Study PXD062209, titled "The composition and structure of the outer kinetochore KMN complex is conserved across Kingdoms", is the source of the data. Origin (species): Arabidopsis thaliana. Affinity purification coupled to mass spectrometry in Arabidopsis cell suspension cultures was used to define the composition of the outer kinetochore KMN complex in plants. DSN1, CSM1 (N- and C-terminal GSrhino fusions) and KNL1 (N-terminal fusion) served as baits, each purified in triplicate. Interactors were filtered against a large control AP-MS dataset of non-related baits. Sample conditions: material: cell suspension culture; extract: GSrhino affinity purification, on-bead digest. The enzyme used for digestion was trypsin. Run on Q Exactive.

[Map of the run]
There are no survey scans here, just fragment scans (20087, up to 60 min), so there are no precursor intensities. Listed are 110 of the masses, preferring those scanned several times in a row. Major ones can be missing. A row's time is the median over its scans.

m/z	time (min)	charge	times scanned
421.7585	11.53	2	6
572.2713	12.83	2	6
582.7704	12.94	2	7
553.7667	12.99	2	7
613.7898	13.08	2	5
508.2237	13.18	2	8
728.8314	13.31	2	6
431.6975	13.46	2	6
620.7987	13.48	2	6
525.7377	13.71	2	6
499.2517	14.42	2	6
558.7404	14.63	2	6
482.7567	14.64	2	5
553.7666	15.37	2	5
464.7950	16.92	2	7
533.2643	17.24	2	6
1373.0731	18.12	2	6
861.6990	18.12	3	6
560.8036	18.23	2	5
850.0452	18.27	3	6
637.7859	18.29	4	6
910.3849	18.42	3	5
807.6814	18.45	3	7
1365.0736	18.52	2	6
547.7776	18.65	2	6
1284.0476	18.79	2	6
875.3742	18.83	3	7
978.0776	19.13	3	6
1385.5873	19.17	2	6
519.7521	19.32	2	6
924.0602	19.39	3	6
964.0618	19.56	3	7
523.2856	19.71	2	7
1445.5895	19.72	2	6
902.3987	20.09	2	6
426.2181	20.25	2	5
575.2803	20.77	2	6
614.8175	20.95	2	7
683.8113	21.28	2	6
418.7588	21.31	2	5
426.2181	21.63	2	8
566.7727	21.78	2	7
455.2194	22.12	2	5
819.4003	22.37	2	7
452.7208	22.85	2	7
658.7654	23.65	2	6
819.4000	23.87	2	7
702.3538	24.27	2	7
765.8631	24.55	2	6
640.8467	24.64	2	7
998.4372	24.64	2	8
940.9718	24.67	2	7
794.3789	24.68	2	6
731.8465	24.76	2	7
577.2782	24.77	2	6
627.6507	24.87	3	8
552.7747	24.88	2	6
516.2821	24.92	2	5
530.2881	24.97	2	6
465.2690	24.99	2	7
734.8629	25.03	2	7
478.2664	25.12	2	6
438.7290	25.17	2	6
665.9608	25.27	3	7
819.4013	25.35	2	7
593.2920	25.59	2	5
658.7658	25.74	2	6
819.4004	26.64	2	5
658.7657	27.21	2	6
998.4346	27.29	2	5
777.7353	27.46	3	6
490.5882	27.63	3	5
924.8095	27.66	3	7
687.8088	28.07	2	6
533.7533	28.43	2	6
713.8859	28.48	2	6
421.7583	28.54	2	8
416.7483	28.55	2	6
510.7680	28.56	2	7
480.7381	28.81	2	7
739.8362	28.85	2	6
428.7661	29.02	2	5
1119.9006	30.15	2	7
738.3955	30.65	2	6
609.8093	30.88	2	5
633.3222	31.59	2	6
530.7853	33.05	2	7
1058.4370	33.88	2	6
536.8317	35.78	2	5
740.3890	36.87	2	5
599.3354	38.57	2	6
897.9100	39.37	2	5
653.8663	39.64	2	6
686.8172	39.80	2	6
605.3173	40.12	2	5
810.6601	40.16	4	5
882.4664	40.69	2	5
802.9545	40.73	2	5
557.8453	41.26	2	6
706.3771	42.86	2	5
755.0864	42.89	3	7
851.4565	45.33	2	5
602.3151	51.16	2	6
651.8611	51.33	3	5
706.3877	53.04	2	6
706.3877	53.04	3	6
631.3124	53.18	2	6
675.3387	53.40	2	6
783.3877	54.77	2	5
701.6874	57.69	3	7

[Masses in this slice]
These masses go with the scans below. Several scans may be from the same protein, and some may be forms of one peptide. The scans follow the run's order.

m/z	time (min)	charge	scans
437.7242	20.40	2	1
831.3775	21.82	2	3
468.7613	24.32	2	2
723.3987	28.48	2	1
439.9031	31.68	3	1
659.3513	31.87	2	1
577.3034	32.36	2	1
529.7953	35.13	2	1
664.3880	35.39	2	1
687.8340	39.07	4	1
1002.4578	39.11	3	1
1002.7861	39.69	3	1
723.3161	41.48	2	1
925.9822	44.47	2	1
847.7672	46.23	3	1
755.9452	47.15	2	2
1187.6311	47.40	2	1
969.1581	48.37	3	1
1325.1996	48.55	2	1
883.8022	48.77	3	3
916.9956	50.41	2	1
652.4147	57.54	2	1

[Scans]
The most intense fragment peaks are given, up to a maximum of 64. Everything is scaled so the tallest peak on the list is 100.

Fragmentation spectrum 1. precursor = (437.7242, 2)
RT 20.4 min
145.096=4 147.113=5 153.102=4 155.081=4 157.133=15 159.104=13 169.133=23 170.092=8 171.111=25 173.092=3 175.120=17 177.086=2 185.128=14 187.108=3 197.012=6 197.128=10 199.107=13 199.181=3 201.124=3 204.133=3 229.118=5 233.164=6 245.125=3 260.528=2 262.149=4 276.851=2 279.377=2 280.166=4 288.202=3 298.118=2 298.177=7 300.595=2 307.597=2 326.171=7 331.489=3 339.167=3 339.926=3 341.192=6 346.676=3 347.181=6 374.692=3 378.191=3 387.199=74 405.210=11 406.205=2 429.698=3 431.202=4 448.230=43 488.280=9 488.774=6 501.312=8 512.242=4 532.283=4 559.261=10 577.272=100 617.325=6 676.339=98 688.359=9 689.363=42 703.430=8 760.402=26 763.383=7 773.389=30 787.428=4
Annotated peaks: 175.120 y(1) +R | 262.149 y(2) +S | 448.230 y(3) +W | 577.272 y(4) +E | 676.339 y(5) +V | 773.389 y(6) +P | 387.199 y(6) 2+ | 199.107 b(2) +TP | 298.177 b(3) +V | 245.125 y(2)-NH3 | 431.202 y(3)-NH3 | 559.261 y(4)-H2O | 378.191 y(6)-H2O 2+ | 280.166 b(3)-H2O | 171.111 a(2) | 169.133 PV-CO internal | 197.128 PV internal | 201.124 VE-CO internal | 229.118 VE internal | 326.171 PVE internal
Best hit: TPVEWSR - 99%

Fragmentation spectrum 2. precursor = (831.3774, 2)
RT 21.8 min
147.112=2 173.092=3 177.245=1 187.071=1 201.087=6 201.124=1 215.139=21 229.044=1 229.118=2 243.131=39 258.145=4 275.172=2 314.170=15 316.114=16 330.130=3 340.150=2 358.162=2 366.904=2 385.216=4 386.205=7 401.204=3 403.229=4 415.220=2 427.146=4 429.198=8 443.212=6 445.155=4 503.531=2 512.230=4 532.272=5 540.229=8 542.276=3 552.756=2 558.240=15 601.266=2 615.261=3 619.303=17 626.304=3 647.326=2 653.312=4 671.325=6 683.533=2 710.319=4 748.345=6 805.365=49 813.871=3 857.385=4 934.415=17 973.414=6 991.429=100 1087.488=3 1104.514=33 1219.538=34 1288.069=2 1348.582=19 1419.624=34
Annotated peaks: 147.112 y(1) +K | 275.172 y(2) +Q | 403.229 y(3) +Q | 532.272 y(4) +E | 619.303 y(5) +S | 748.345 y(6) +E | 805.365 y(7) +G | 934.415 y(8) +E | 991.429 y(9) +G | 1104.514 y(10) +L | 552.756 y(10) 2+ | 1219.538 y(11) +D | 1348.582 y(12) +E | 1419.624 y(13) +A | 710.319 y(13) 2+ | 243.131 b(2) +LE | 314.170 b(3) +A | 443.212 b(4) +E | 558.240 b(5) +D | 671.325 b(6) +L | 857.385 b(8) +GE | 258.145 y(2)-NH3 | 385.216 y(3)-H2O | 386.205 y(3)-NH3 | 973.414 y(9)-H2O | 1087.488 y(10)-NH3 | 601.266 y(11)-H2O 2+ | 540.229 b(5)-H2O | 653.312 b(6)-H2O | 215.139 a(2) | 415.220 a(4) | 173.092 EA-CO internal | 187.071 GE internal | 201.087 EA internal | 201.124 DL-CO internal | 229.118 DL internal | 316.114 AED internal | 330.130 EAE internal | 340.150 EDL-H2O internal | 358.162 EDL internal | 429.198 AEDL internal | 445.155 EAED internal
Best hit: LEAEDLGEGESEQQK - 99%

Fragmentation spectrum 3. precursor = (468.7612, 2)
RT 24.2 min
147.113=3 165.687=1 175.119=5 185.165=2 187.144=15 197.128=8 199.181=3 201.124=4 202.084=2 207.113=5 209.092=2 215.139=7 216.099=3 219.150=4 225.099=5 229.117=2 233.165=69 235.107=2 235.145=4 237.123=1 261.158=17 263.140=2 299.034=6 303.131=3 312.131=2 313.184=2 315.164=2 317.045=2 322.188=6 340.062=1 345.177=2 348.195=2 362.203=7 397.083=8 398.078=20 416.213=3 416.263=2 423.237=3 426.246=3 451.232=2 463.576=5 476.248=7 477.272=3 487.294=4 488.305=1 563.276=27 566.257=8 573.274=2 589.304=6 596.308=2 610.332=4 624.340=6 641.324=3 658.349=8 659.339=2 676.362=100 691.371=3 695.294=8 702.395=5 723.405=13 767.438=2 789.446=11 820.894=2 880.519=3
Annotated peaks: 147.113 y(1) +K | 362.203 y(3) +TN | 476.248 y(4) +N | 563.276 y(5) +S | 789.446 y(7) +IL | 261.158 b(2) +FI | 676.362 b(6) | 345.177 y(3)-NH3 | 658.349 b(6)-H2O | 659.339 b(6)-NH3 | 233.165 a(2) | 201.124 LS internal | 202.084 SN internal | 216.099 NT internal | 303.131 SNT internal | 315.164 LSN internal | 416.213 LSNT internal
Best hit: FILSNTNK - 99%

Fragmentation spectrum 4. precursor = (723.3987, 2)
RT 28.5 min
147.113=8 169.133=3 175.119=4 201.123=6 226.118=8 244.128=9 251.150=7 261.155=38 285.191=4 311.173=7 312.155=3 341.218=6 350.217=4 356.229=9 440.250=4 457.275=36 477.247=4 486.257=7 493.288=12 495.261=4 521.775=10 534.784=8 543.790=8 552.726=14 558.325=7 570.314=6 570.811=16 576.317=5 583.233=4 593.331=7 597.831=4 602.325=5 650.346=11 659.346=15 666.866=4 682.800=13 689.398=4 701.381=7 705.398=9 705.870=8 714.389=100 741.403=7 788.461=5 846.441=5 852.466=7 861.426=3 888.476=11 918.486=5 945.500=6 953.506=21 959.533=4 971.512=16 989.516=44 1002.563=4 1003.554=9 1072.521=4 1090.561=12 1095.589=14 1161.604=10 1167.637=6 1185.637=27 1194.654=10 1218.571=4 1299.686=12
Annotated peaks: 147.113 y(1) +K | 261.155 y(2) +N | 457.275 y(4) +PV | 558.325 y(5) +T | 705.398 y(6) +F | 852.466 y(7) +F | 953.506 y(8) +T | 1090.561 y(9) +H | 1161.604 y(10) +A | 659.346 y(12) 2+ +GV | 285.191 b(3) +KGV | 356.229 b(4) +A | 493.288 b(5) +H | 741.403 b(7) +TF | 888.476 b(8) +F | 989.516 b(9) +T | 495.261 b(9) 2+ | 543.790 b(10) 2+ +P | 1185.637 b(11) +V | 593.331 b(11) 2+ | 1299.686 b(12) +N | 650.346 b(12) 2+ | 244.128 y(2)-NH3 | 440.250 y(4)-NH3 | 576.317 b(6)-H2O | 971.512 b(9)-H2O | 486.257 b(9)-H2O 2+ | 534.784 b(10)-H2O 2+ | 1167.637 b(11)-H2O | 714.389 parent-H2O 2+ | 311.173 PVN internal
Best hit: KGVAHTFFTPVNK - 99%

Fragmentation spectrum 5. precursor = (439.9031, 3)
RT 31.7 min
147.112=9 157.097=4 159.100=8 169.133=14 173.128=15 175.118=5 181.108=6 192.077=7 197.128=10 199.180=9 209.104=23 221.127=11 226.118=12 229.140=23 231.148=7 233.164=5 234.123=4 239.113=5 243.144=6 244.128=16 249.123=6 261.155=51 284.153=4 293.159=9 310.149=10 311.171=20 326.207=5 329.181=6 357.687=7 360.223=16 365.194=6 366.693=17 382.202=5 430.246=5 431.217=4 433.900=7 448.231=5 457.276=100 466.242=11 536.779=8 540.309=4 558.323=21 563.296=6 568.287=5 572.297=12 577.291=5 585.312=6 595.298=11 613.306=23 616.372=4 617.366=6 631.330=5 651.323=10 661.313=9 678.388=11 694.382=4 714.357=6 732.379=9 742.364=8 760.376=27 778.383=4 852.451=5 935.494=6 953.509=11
Relative to scan 4, the neutral mass is about 128.10 Da lighter. Shared peaks include scan 4's y(1), y(2), y(4), y(5), y(7) and y(8). Moved by the same mass, divided by the ion's charge: scan 4's b(3) to 157.097 (b(2) here), b(5) to 365.194 (b(4) here), b(7) to 613.306 (b(6) here), b(8) to 760.376 (b(7) here), b(9) 2+ to 431.217 (b(8) 2+ here).
Annotated peaks: 147.112 y(1) +K | 261.155 y(2) +N | 360.223 y(3) +V | 457.276 y(4) +P | 229.140 y(4) 2+ | 558.323 y(5) +T | 852.451 y(7) +FF | 953.509 y(8) +T | 157.097 b(2) +GV | 365.194 b(4) +AH | 466.242 b(5) +T | 613.306 b(6) +F | 760.376 b(7) +F | 431.217 b(8) 2+ +T | 243.144 y(2)-H2O | 244.128 y(2)-NH3 | 540.309 y(5)-H2O | 935.494 y(8)-H2O | 536.779 y(9)-H2O 2+ | 572.297 y(10)-H2O 2+ | 448.231 b(5)-H2O | 595.298 b(6)-H2O | 742.364 b(7)-H2O | 577.291 b(11)-H2O 2+ | 585.312 a(6) | 732.379 a(7) | 433.900 parent-H2O 3+ | 169.133 PV-CO internal | 181.108 AH-CO internal | 197.128 PV internal | 209.104 AH internal | 221.127 TF-CO internal | 239.113 HT internal | 249.123 TF internal | 310.149 AHT internal | 311.171 PVN internal
Best hit: GVAHTFFTPVNK - 99%

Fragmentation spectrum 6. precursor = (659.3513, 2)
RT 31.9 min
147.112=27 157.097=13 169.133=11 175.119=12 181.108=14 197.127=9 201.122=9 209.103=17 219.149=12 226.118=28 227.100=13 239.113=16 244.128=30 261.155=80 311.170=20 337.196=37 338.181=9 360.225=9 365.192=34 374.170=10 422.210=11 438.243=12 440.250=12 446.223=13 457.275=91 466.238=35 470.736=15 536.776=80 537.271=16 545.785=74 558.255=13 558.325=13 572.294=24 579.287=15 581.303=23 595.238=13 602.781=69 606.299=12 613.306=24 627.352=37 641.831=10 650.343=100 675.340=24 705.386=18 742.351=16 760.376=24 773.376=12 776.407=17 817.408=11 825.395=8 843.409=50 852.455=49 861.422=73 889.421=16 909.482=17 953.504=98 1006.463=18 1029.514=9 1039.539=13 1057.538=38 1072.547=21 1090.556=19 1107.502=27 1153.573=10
The same neutral mass as scan 5, in a different charge state and at about the same time. The peaks in common include scan 5's b(7), y(1), y(2), y(3), y(4), y(5), y(7) and y(8).
Annotated peaks: 147.112 y(1) +K | 261.155 y(2) +N | 360.225 y(3) +V | 457.275 y(4) +P | 558.325 y(5) +T | 705.386 y(6) +F | 852.455 y(7) +F | 953.504 y(8) +T | 1090.556 y(9) +H | 545.785 y(9) 2+ | 581.303 y(10) 2+ +A | 157.097 b(2) +GV | 365.192 b(4) +AH | 466.238 b(5) +T | 613.306 b(6) +F | 760.376 b(7) +F | 861.422 b(8) +T | 1057.538 b(10) +PV | 244.128 y(2)-NH3 | 440.250 y(4)-NH3 | 1072.547 y(9)-H2O | 536.776 y(9)-H2O 2+ | 537.271 y(9)-NH3 2+ | 572.294 y(10)-H2O 2+ | 843.409 b(8)-H2O | 422.210 b(8)-H2O 2+ | 470.736 b(9)-H2O 2+ | 1039.539 b(10)-H2O | 1153.573 b(11)-H2O | 337.196 a(4) | 438.243 a(5) | 650.343 parent-H2O 2+ | 169.133 PV-CO internal | 181.108 AH-CO internal | 197.127 PV internal | 209.103 AH internal | 239.113 HT internal | 311.170 PVN internal
Best hit: GVAHTFFTPVNK - 99%
Further peaks fit a co-eluting peptide: LPTDDGLTAQMR (2+), giving 175.119 y(1) | 606.299 y(5) | 776.407 y(7) | 1006.463 y(9) | 1107.502 y(10)

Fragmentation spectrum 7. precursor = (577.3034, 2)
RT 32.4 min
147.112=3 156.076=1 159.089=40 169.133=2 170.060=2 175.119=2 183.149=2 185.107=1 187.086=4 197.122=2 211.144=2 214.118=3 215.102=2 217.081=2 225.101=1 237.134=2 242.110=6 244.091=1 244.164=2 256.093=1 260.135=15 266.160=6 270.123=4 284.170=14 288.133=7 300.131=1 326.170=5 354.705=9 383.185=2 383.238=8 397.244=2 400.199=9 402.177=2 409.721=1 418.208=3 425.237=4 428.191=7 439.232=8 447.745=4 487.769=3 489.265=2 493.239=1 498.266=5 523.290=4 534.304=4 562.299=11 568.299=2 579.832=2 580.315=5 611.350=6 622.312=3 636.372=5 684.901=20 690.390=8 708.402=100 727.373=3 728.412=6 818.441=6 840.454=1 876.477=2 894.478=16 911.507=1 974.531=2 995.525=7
Annotated peaks: 147.112 y(1) +K | 284.170 y(2) +H | 383.238 y(3) +V | 498.266 y(4) +D | 611.350 y(5) +L | 708.402 y(6) +P | 354.705 y(6) 2+ | 894.478 y(7) +W | 447.745 y(7) 2+ | 995.525 y(8) +T | 266.160 y(2)-H2O | 690.390 y(6)-H2O | 876.477 y(7)-H2O | 439.232 y(7)-NH3 2+ | 489.265 y(8)-H2O 2+ | 242.110 b(3)-H2O | 428.191 b(4)-H2O | 568.299 parent-H2O 2+ | 183.149 PL-CO internal | 211.144 PL internal | 215.102 DV internal | 237.134 VH internal | 270.123 TW-H2O internal | 288.133 TW internal | 326.170 PLD internal | 425.237 PLDV internal | 562.299 PLDVH internal | 159.089 imm W
Best hit: SATWPLDVHK - 99%

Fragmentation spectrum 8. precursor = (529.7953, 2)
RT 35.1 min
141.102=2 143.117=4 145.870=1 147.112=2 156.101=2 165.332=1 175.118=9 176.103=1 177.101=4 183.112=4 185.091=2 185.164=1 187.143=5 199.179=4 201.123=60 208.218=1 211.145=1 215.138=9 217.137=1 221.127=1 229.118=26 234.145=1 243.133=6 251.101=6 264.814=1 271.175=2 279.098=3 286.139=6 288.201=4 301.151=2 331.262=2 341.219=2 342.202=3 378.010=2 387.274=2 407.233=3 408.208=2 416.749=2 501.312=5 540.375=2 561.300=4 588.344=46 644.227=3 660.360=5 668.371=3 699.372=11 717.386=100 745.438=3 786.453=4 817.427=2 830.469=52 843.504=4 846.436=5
Annotated peaks: 175.118 y(1) +R | 288.201 y(2) +L | 387.274 y(3) +V | 501.312 y(4) +N | 588.344 y(5) +S | 717.386 y(6) +E | 830.469 y(7) +I | 229.118 b(2) +DL | 342.202 b(3) +I | 271.175 y(2)-NH3 | 699.372 y(6)-H2O | 201.123 a(2) | 215.138 IE-CO internal | 243.133 IE internal | 301.151 SNV internal
Best hit: DLIESNVLR - 99%

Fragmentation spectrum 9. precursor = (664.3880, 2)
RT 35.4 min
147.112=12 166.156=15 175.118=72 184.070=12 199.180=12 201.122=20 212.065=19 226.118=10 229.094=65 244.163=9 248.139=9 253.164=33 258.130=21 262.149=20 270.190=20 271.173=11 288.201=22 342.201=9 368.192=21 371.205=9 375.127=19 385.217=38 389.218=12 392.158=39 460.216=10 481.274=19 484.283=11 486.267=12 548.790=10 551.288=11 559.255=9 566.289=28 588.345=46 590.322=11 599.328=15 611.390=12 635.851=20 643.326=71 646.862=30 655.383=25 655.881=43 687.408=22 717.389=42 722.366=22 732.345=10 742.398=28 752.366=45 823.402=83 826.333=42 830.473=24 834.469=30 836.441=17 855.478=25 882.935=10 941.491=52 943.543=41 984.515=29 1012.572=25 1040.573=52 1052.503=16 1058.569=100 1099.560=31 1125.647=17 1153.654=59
Relative to scan 8, the neutral mass is about 269.19 Da heavier. Shared peaks include that scan's y(1), y(2), y(5), y(6) and y(7). Shifted by that mass: that scan's b(3) to 611.390 (b(5) here).
Annotated peaks: 175.118 y(1) +R | 288.201 y(2) +L | 588.345 y(5) +SNV | 717.389 y(6) +E | 830.473 y(7) +I | 943.543 y(8) +L | 1058.569 y(9) +D | 270.190 b(2) +LR | 385.217 b(3) +D | 611.390 b(5) +LI | 941.491 b(8) +ESN | 1040.573 b(9) +V | 1153.654 b(10) +L | 271.173 y(2)-NH3 | 484.283 y(4)-NH3 | 599.328 y(10)-NH3 2+ | 253.164 b(2)-NH3 | 368.192 b(3)-NH3 | 481.274 b(4)-NH3 | 1012.572 a(9) | 655.383 parent-H2O 2+ | 655.881 parent-NH3 2+ | 342.201 DLI internal
Best hit: LRDLIESNVLR - 99%

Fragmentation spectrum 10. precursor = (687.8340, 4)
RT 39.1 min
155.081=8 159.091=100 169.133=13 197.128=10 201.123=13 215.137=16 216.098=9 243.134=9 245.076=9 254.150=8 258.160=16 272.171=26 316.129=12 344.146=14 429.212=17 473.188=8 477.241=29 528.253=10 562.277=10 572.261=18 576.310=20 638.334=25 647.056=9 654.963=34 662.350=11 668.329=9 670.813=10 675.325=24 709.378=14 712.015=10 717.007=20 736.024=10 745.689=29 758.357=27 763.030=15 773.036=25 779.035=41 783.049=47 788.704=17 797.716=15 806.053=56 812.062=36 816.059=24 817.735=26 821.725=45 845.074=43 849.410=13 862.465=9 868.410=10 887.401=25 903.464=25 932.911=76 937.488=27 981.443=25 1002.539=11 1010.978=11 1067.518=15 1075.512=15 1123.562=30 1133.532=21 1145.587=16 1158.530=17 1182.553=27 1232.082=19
Annotated peaks: -
Best hit: no reliable match

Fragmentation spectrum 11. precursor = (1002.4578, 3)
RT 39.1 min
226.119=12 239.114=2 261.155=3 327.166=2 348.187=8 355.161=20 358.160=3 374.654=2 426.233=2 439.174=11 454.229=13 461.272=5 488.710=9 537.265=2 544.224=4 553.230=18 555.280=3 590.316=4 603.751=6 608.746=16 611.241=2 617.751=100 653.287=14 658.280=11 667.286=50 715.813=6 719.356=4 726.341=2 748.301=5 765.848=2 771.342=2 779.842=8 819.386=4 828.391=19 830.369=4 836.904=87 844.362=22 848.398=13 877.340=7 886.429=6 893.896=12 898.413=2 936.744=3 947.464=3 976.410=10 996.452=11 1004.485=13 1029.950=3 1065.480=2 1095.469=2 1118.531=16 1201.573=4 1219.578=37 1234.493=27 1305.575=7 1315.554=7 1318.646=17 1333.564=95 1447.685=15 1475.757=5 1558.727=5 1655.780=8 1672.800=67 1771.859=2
Annotated peaks: 261.155 y(2) +NK | 348.187 y(3) +S | 461.272 y(4) +L | 590.316 y(5) +E | 719.356 y(6) +E | 848.398 y(7) +E | 947.464 y(8) +V | 1004.485 y(9) +G | 1118.531 y(10) +N | 1219.578 y(11) +T | 1318.646 y(12) +V | 1447.685 y(13) +E | 1672.800 y(15) +PQ | 836.904 y(15) 2+ | 1771.859 y(16) +V | 239.114 b(2) +HT | 611.241 b(5) +EEN | 748.301 b(6) +H | 374.654 b(6) 2+ | 877.340 b(7) +E | 439.174 b(7) 2+ | 976.410 b(8) +V | 488.710 b(8) 2+ | 553.230 b(9) 2+ +E | 1234.493 b(10) +E | 617.751 b(10) 2+ | 1333.564 b(11) +V | 667.286 b(11) 2+ | 715.813 b(12) 2+ +P | 779.842 b(13) 2+ +Q | 844.362 b(14) 2+ +E | 893.896 b(15) 2+ +V | 1029.950 b(18) 2+ +TNG | 1201.573 y(11)-H2O | 1558.727 y(14)-NH3 | 1655.780 y(15)-NH3 | 828.391 y(15)-NH3 2+ | 544.224 b(9)-H2O 2+ | 608.746 b(10)-H2O 2+ | 1315.554 b(11)-H2O | 658.280 b(11)-H2O 2+ | 1305.575 a(11) | 996.452 parent-H2O 3+ | 226.119 PQ internal | 355.161 PQE internal | 358.160 EVE internal | 454.229 EVPQ internal | 555.280 PQEVT internal
Best hit: HTEENHEVEEVPQEVTNGVEEELSNK - 99%

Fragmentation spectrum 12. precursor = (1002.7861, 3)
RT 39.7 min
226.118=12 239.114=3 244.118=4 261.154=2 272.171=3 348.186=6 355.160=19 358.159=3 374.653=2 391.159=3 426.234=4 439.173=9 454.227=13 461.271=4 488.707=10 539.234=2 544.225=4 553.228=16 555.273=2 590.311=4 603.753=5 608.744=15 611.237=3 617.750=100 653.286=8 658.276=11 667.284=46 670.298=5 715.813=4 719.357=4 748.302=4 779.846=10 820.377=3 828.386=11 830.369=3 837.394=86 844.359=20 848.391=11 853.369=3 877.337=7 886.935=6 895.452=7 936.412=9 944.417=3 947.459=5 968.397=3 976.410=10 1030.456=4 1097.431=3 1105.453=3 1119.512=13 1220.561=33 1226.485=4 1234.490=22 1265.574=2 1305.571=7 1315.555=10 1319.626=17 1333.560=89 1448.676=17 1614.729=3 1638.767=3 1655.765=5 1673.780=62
Compared with scan 11, the neutral mass is about 0.98 Da heavier. Recurring here: scan 11's b(14) 2+, y(2), y(3), y(4), y(5), y(6), y(7) and y(8). Moved by the same mass: scan 11's y(10) to 1119.512, y(11) to 1220.561, y(12) to 1319.626, y(13) to 1448.676, y(15) to 1673.780.
Annotated peaks: 261.154 y(2) +NK | 348.186 y(3) +S | 461.271 y(4) +L | 590.311 y(5) +E | 719.357 y(6) +E | 848.391 y(7) +E | 947.459 y(8) +V | 1119.512 y(10) +N[Deamidated]G | 1220.561 y(11) +T | 1319.626 y(12) +V | 1448.676 y(13) +E | 1673.780 y(15) +PQ | 837.394 y(15) 2+ | 886.935 y(16) 2+ +V | 239.114 b(2) +HT | 611.237 b(5) +EEN | 748.302 b(6) +H | 374.653 b(6) 2+ | 877.337 b(7) +E | 439.173 b(7) 2+ | 976.410 b(8) +V | 488.707 b(8) 2+ | 1105.453 b(9) +E | 553.228 b(9) 2+ | 1234.490 b(10) +E | 617.750 b(10) 2+ | 1333.560 b(11) +V | 667.284 b(11) 2+ | 715.813 b(12) 2+ +P | 779.846 b(13) 2+ +Q | 844.359 b(14) 2+ +E | 944.417 b(16) 2+ +VT | 1655.765 y(15)-H2O | 828.386 y(15)-H2O 2+ | 544.225 b(9)-H2O 2+ | 608.744 b(10)-H2O 2+ | 1315.555 b(11)-H2O | 658.276 b(11)-H2O 2+ | 1305.571 a(11) | 226.118 PQ internal | 355.160 PQE internal | 358.159 EVE internal | 454.227 EVPQ internal | 555.273 PQEVT internal | 670.298 PQEVTN[Deamidated] internal
Best hit: HTEENHEVEEVPQEVTN[Deamidated]GVEEELSNK - 95%

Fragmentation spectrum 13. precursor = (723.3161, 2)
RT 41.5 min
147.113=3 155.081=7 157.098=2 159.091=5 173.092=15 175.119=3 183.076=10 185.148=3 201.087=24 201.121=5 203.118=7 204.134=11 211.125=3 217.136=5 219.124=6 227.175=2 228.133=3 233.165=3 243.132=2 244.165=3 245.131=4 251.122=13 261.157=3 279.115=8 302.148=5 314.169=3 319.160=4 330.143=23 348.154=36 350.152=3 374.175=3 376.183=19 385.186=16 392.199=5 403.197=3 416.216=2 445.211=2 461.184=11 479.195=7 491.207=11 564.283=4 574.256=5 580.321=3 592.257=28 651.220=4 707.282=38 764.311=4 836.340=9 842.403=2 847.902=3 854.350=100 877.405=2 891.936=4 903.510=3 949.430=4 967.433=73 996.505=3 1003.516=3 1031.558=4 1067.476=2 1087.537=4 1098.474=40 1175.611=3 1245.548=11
Annotated peaks: 147.113 y(1) +K | 204.134 y(2) +G | 319.160 y(3) +D | 376.183 y(4) +G | 491.207 y(5) +D | 592.257 y(6) +T | 707.282 y(7) +D | 854.350 y(8) +F | 967.433 y(9) +L | 1098.474 y(10) +M | 1245.548 y(11) +F | 201.087 b(2) +EA | 348.154 b(3) +F | 479.195 b(4) +M | 836.340 y(8)-H2O | 949.430 y(9)-H2O | 183.076 b(2)-H2O | 330.143 b(3)-H2O | 461.184 b(4)-H2O | 173.092 a(2) | 217.136 ML-CO internal | 233.165 LF-CO internal | 245.131 ML internal | 251.122 FM-CO internal | 261.157 LF internal | 279.115 FM internal | 350.152 AFM internal | 392.199 FML internal
Best hit: EAFMLFDTDGDGK - 99%

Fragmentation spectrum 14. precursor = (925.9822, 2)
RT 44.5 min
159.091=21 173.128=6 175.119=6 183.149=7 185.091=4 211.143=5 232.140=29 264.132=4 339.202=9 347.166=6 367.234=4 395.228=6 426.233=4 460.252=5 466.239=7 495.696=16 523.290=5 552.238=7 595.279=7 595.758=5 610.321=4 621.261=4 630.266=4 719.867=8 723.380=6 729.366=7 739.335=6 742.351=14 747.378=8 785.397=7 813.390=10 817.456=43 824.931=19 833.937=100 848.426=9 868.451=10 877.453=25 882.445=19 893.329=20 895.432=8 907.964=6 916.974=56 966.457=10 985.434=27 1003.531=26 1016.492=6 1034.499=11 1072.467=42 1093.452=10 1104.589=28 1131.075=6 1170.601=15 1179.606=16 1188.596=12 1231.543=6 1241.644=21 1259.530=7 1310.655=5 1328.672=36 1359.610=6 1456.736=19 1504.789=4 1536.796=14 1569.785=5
Annotated peaks: 175.119 y(1) +R | 232.140 y(2) +G | 347.166 y(3) +D | 460.252 y(4) +L | 817.456 y(7) +PFL | 1003.531 y(8) +W | 1104.589 y(9) +T | 1241.644 y(10) +H | 1328.672 y(11) +S | 1456.736 y(12) +Q | 833.937 y(14) 2+ +PI | 877.453 y(15) 2+ +S | 185.091 b(2) +PS | 395.228 b(4) +PI | 523.290 b(5) +Q | 610.321 b(6) +S | 747.378 b(7) +H | 848.426 b(8) +T | 1034.499 b(9) +W | 1504.789 b(13) | 1310.655 y(11)-H2O | 719.867 y(12)-H2O 2+ | 824.931 y(14)-H2O 2+ | 868.451 y(15)-H2O 2+ | 264.132 b(3)-H2O | 729.366 b(7)-H2O | 1016.492 b(9)-H2O | 367.234 a(4) | 916.974 parent-H2O 2+ | 183.149 PI-CO internal | 211.143 PI internal | 339.202 PIQ internal | 426.233 SPIQ internal | 466.239 IQSH internal | 159.091 imm W
Best hit: PSPIQSHTWPFLLDGR - 99%

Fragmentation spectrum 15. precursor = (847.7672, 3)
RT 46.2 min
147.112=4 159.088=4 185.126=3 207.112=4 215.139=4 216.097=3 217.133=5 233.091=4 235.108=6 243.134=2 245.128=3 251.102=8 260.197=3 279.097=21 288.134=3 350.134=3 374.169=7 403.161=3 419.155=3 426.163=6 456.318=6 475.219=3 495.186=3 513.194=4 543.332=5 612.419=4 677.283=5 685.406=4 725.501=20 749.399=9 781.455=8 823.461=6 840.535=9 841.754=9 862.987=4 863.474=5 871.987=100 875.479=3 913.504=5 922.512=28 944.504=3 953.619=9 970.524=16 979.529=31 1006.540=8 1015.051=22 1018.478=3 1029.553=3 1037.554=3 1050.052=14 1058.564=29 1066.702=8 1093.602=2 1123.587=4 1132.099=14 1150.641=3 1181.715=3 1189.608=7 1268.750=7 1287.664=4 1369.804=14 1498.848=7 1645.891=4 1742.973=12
Annotated peaks: 147.112 y(1) +K | 260.197 y(2) +I | 456.318 y(4) +PV | 612.419 y(5) +R | 725.501 y(6) +L | 840.535 y(7) +D | 953.619 y(8) +L | 1066.702 y(9) +I | 1181.715 y(10) +D | 1268.750 y(11) +S | 1369.804 y(12) +T | 685.406 y(12) 2+ | 1498.848 y(13) +E | 823.461 y(14) 2+ +F | 1742.973 y(15) +P | 871.987 y(15) 2+ | 922.512 y(16) 2+ +T | 979.529 y(17) 2+ +N | 1015.051 y(18) 2+ +A | 1058.564 y(19) 2+ +S | 1132.099 y(20) 2+ +F | 1189.608 y(21) 2+ +D | 279.097 b(2) +YD | 426.163 b(3) +F | 513.194 b(4) +S | 862.987 y(15)-H2O 2+ | 863.474 y(15)-NH3 2+ | 913.504 y(16)-H2O 2+ | 970.524 y(17)-H2O 2+ | 1006.540 y(18)-NH3 2+ | 1050.052 y(19)-NH3 2+ | 1123.587 y(20)-NH3 2+ | 495.186 b(4)-H2O | 251.102 a(2) | 841.754 parent-H2O 3+ | 207.112 FS-CO internal | 216.097 NT internal | 217.133 PF-CO internal | 235.108 FS internal | 245.128 PF internal | 350.134 DFS internal | 374.169 PFE internal | 475.219 TPFE internal
Best hit: YDFSANTPFETSDILDLRPVIK - 99%

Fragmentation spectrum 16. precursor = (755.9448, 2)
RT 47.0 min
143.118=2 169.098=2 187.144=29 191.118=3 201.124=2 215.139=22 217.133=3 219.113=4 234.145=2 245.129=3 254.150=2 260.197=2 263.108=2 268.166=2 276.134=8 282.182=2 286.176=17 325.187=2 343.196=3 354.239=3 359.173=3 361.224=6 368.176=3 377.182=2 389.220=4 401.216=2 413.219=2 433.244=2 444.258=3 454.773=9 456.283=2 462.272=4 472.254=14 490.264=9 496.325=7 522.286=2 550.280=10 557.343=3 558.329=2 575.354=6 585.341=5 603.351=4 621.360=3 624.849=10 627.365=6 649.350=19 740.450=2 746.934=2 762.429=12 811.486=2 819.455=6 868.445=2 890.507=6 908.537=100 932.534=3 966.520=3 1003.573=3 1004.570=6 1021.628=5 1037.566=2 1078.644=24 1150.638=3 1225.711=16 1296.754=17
Annotated peaks: 260.197 y(2) +LK | 496.325 y(4) +HV | 627.365 y(5) +M | 740.450 y(6) +I | 811.486 y(7) +A | 908.537 y(8) +P | 454.773 y(8) 2+ | 1021.628 y(9) +I | 1078.644 y(10) +G | 1225.711 y(11) +F | 1296.754 y(12) +A | 215.139 b(2) +TL | 286.176 b(3) +A | 433.244 b(4) +F | 490.264 b(5) +G | 603.351 b(6) +I | 268.166 b(3)-H2O | 472.254 b(5)-H2O | 585.341 b(6)-H2O | 187.144 a(2) | 462.272 a(5) | 575.354 a(6) | 746.934 parent-H2O 2+ | 169.098 PA internal | 191.118 AF-CO internal | 219.113 AF internal | 276.134 AFG internal | 282.182 IPA internal | 368.176 MHV internal | 389.220 LAFG internal | 413.219 PAIM internal | 550.280 PAIMH internal | 649.350 PAIMHV internal
Best hit: TLAFGIPAIMHVLK - 99%

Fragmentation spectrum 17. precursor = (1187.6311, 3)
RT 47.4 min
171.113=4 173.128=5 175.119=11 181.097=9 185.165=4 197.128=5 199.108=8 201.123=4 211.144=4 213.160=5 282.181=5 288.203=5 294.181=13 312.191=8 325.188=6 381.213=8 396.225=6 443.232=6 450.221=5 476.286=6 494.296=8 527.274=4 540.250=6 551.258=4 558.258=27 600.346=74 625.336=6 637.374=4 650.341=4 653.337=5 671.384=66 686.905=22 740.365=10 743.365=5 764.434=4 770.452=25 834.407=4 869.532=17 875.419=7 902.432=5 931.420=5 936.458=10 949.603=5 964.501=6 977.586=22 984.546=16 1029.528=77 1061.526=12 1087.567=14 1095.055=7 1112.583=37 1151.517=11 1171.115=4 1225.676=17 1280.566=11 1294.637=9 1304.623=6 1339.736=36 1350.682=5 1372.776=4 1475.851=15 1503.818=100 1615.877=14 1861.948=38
Annotated peaks: 450.221 y(4) | 650.341 y(6) +TV | 936.458 y(9) +NTA | 1294.637 y(12) +NMI | 1029.528 y(19) 2+ | 1095.055 y(20) 2+ +M | 171.113 b(2) +GL | 977.586 b(10) | 686.905 b(14) 2+ | 1503.818 b(15) +M | 1475.851 a(15) | 325.188 PVQ internal | 396.225 PVQA internal
Best hit: GLLVRPQGGVPVQAMPPLSQLQNMINTATVSSEK - 60% or anything else - 40%

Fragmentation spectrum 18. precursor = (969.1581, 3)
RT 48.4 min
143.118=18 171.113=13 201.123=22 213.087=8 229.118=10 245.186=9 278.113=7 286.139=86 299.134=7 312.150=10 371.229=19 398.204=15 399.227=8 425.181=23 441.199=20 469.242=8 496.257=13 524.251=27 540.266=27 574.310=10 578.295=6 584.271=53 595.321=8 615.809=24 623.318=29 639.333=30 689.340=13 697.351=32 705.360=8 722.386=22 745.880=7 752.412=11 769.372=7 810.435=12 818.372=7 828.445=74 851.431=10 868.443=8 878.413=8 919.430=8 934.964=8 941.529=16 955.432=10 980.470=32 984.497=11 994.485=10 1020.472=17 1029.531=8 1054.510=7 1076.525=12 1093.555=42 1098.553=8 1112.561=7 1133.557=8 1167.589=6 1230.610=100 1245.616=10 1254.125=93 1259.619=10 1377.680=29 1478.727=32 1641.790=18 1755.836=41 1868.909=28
Annotated peaks: 574.310 y(4) | 689.340 y(5) +D | 818.372 y(6) +E | 919.430 y(7) +T | 1020.472 y(8) +T | 1133.557 y(9) +L | 1230.610 y(10) +P | 615.809 y(10) 2+ | 1377.680 y(11) +F | 1478.727 y(12) +T | 1641.790 y(13) +Y | 1755.836 y(14) +N | 878.413 y(14) 2+ | 1868.909 y(15) +I | 934.964 y(15) 2+ | 984.497 y(16) 2+ +V | 1098.553 y(18) 2+ +EV | 1254.125 y(21) 2+ +PDV | 171.113 b(2) +GL | 286.139 b(3) +D | 399.227 b(4) +I | 1245.616 y(21)-NH3 2+ | 143.118 a(2) | 371.229 a(4) | 201.123 LD-CO internal | 213.087 PD internal | 229.118 LD internal | 278.113 NY internal | 441.199 DIPD internal | 540.266 PDVEV internal | 639.333 PDVEVV internal
Best hit: GLDIPDVEVVINYTFPLTTEDYVHR - 99%

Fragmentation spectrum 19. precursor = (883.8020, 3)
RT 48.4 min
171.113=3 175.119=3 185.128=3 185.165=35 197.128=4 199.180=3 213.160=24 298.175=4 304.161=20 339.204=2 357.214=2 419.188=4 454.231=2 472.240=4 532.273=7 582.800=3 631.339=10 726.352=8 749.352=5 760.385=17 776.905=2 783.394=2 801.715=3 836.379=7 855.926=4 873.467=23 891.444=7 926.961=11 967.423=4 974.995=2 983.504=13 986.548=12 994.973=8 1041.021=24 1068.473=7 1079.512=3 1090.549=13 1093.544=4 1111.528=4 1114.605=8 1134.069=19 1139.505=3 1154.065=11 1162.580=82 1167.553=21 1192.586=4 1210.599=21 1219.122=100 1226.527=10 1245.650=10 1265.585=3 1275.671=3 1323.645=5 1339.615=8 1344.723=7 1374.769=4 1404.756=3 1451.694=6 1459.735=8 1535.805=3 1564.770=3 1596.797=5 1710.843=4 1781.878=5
Annotated peaks: 175.119 y(1) +R | 304.161 y(2) +E | 419.188 y(3) +D | 532.273 y(4) +L | 631.339 y(5) +V | 760.385 y(6) +E | 873.467 y(7) +I | 986.548 y(8) +I | 1114.605 y(9) +Q | 1245.650 y(10) +M | 1344.723 y(11) +V | 1459.735 y(12) +D | 1596.797 y(13) +H | 1710.843 y(14) +N | 855.926 y(14) 2+ | 1781.878 y(15) +A | 891.444 y(15) 2+ | 926.961 y(16) 2+ +A | 983.504 y(17) 2+ +L | 1041.021 y(18) 2+ +D | 1090.549 y(19) 2+ +V | 1134.069 y(20) 2+ +S | 1162.580 y(21) 2+ +G | 1219.122 y(22) 2+ +I | 1275.671 y(23) 2+ +I | 213.160 b(2) +VI | 1404.756 b(14) | 974.995 y(17)-NH3 2+ | 1154.065 y(21)-NH3 2+ | 1210.599 y(22)-NH3 2+ | 185.165 a(2) | 171.113 IG internal | 185.128 LA internal | 357.214 IGSV internal
Best hit: VIIGSVDLAANHDVMQIIEVLDER - 99%

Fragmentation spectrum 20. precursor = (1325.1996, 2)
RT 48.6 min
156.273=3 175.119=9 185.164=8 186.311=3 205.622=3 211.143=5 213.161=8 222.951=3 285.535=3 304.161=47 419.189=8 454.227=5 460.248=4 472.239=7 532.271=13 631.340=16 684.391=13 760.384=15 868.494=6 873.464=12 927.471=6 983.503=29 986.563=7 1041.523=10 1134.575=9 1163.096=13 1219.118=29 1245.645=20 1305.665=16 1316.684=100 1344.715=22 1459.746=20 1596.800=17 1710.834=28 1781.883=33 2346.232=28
The same neutral mass as scan 19, at another charge and at about the same time. Recurring here: that scan's y(10), y(11), y(12), y(13), y(14), y(15), y(17) 2+ and y(22) 2+.
Annotated peaks: 175.119 y(1) +R | 304.161 y(2) +E | 419.189 y(3) +D | 532.271 y(4) +L | 631.340 y(5) +V | 760.384 y(6) +E | 873.464 y(7) +I | 1245.645 y(10) +MQI | 1344.715 y(11) +V | 1459.746 y(12) +D | 1596.800 y(13) +H | 1710.834 y(14) +N | 1781.883 y(15) +A | 983.503 y(17) 2+ +LA | 1219.118 y(22) 2+ | 213.161 b(2) +VI | 684.391 b(7) | 1305.665 b(13) | 2346.232 b(22) | 185.164 a(2) | 1316.684 parent-NH3 2+
Best hit: VIIGSVDLAANHDVMQIIEVLDER - 99%

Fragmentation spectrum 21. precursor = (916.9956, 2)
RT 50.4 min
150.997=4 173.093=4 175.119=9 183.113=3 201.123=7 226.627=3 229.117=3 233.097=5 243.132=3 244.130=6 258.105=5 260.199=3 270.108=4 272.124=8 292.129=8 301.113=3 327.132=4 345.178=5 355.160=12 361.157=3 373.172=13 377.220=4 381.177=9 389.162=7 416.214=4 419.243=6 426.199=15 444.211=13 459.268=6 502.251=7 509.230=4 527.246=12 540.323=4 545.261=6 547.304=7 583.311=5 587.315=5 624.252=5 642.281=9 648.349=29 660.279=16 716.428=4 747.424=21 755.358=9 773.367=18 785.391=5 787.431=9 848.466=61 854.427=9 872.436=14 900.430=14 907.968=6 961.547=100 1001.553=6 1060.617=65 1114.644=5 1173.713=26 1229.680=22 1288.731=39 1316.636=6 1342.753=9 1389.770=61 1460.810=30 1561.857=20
Annotated peaks: 175.119 y(1) +R | 419.243 y(3) +ML | 547.304 y(4) +Q | 648.349 y(5) +T | 747.424 y(6) +V | 848.466 y(7) +T | 961.547 y(8) +L | 1060.617 y(9) +V | 1173.713 y(10) +L | 1288.731 y(11) +D | 1389.770 y(12) +T | 1460.810 y(13) +A | 1561.857 y(14) +T | 272.124 b(3) +N[Deamidated]GV | 373.172 b(4) +T | 444.211 b(5) +A | 545.261 b(6) +T | 660.279 b(7) +D | 773.367 b(8) +L | 872.436 b(9) +V | 355.160 b(4)-H2O | 426.199 b(5)-H2O | 527.246 b(6)-H2O | 642.281 b(7)-H2O | 755.358 b(8)-H2O | 854.427 b(9)-H2O | 244.130 a(3) | 345.178 a(4) | 416.214 a(5) | 173.093 TA internal | 183.113 VT-H2O internal | 201.123 VT internal | 229.117 DL internal | 361.157 TQM internal
Best hit: N[Deamidated]GVTATDLVLTVTQMLR - 99%

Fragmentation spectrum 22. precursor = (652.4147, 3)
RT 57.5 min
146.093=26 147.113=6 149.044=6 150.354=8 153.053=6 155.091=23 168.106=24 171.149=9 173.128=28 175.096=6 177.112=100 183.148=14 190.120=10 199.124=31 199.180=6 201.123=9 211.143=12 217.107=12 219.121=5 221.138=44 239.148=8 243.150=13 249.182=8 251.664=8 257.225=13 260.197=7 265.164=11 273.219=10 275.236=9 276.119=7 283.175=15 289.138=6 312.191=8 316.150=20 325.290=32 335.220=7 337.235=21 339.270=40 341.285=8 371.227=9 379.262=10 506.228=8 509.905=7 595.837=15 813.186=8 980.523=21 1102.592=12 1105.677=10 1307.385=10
Annotated peaks: -
Best hit: unassigned

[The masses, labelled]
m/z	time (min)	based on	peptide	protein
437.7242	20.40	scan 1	TPVEWSR	CBF5
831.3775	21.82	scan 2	LEAEDLGEGESEQQK	RH5
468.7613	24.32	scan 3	FILSNTNK	RH5
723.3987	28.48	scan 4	KGVAHTFFTPVNK	a variant or close relative of RH5
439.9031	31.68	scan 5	GVAHTFFTPVNK	a variant or close relative of RH5
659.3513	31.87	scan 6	GVAHTFFTPVNK	a variant or close relative of RH5
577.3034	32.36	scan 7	SATWPLDVHK	RH5
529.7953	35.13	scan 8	DLIESNVLR	RH5
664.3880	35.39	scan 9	LRDLIESNVLR	RH5
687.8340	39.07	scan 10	not assigned	-
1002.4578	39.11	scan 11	HTEENHEVEEVPQEVTNGVEEELSNK	RH5
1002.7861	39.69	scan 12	HTEENHEVEEVPQEVTN[Deamidated]GVEEELSNK	RH5
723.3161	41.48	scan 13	EAFMLFDTDGDGK	CML13 (or a close relative)
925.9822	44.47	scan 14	PSPIQSHTWPFLLDGR	RH5
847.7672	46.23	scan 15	YDFSANTPFETSDILDLRPVIK	FMT
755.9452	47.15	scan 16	TLAFGIPAIMHVLK	RH5
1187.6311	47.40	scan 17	GLLVRPQGGVPVQAMPPLSQLQNMINTATVSSEK (uncertain)	FMT, if the peptide is right
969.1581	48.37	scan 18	GLDIPDVEVVINYTFPLTTEDYVHR	RH5
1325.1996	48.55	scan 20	VIIGSVDLAANHDVMQIIEVLDER	RH5
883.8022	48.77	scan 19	VIIGSVDLAANHDVMQIIEVLDER	RH5
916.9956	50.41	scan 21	N[Deamidated]GVTATDLVLTVTQMLR	ACO3
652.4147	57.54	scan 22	not assigned	-

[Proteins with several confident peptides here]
- Scans 2, 3, 4, 5, 6, 7, 8, 9, 11, 12, 14, 16, 18, 19 and 20: 12 peptides of DEAD-box ATP-dependent RNA helicase 5 (RH5, Q9C551) or of its close relatives.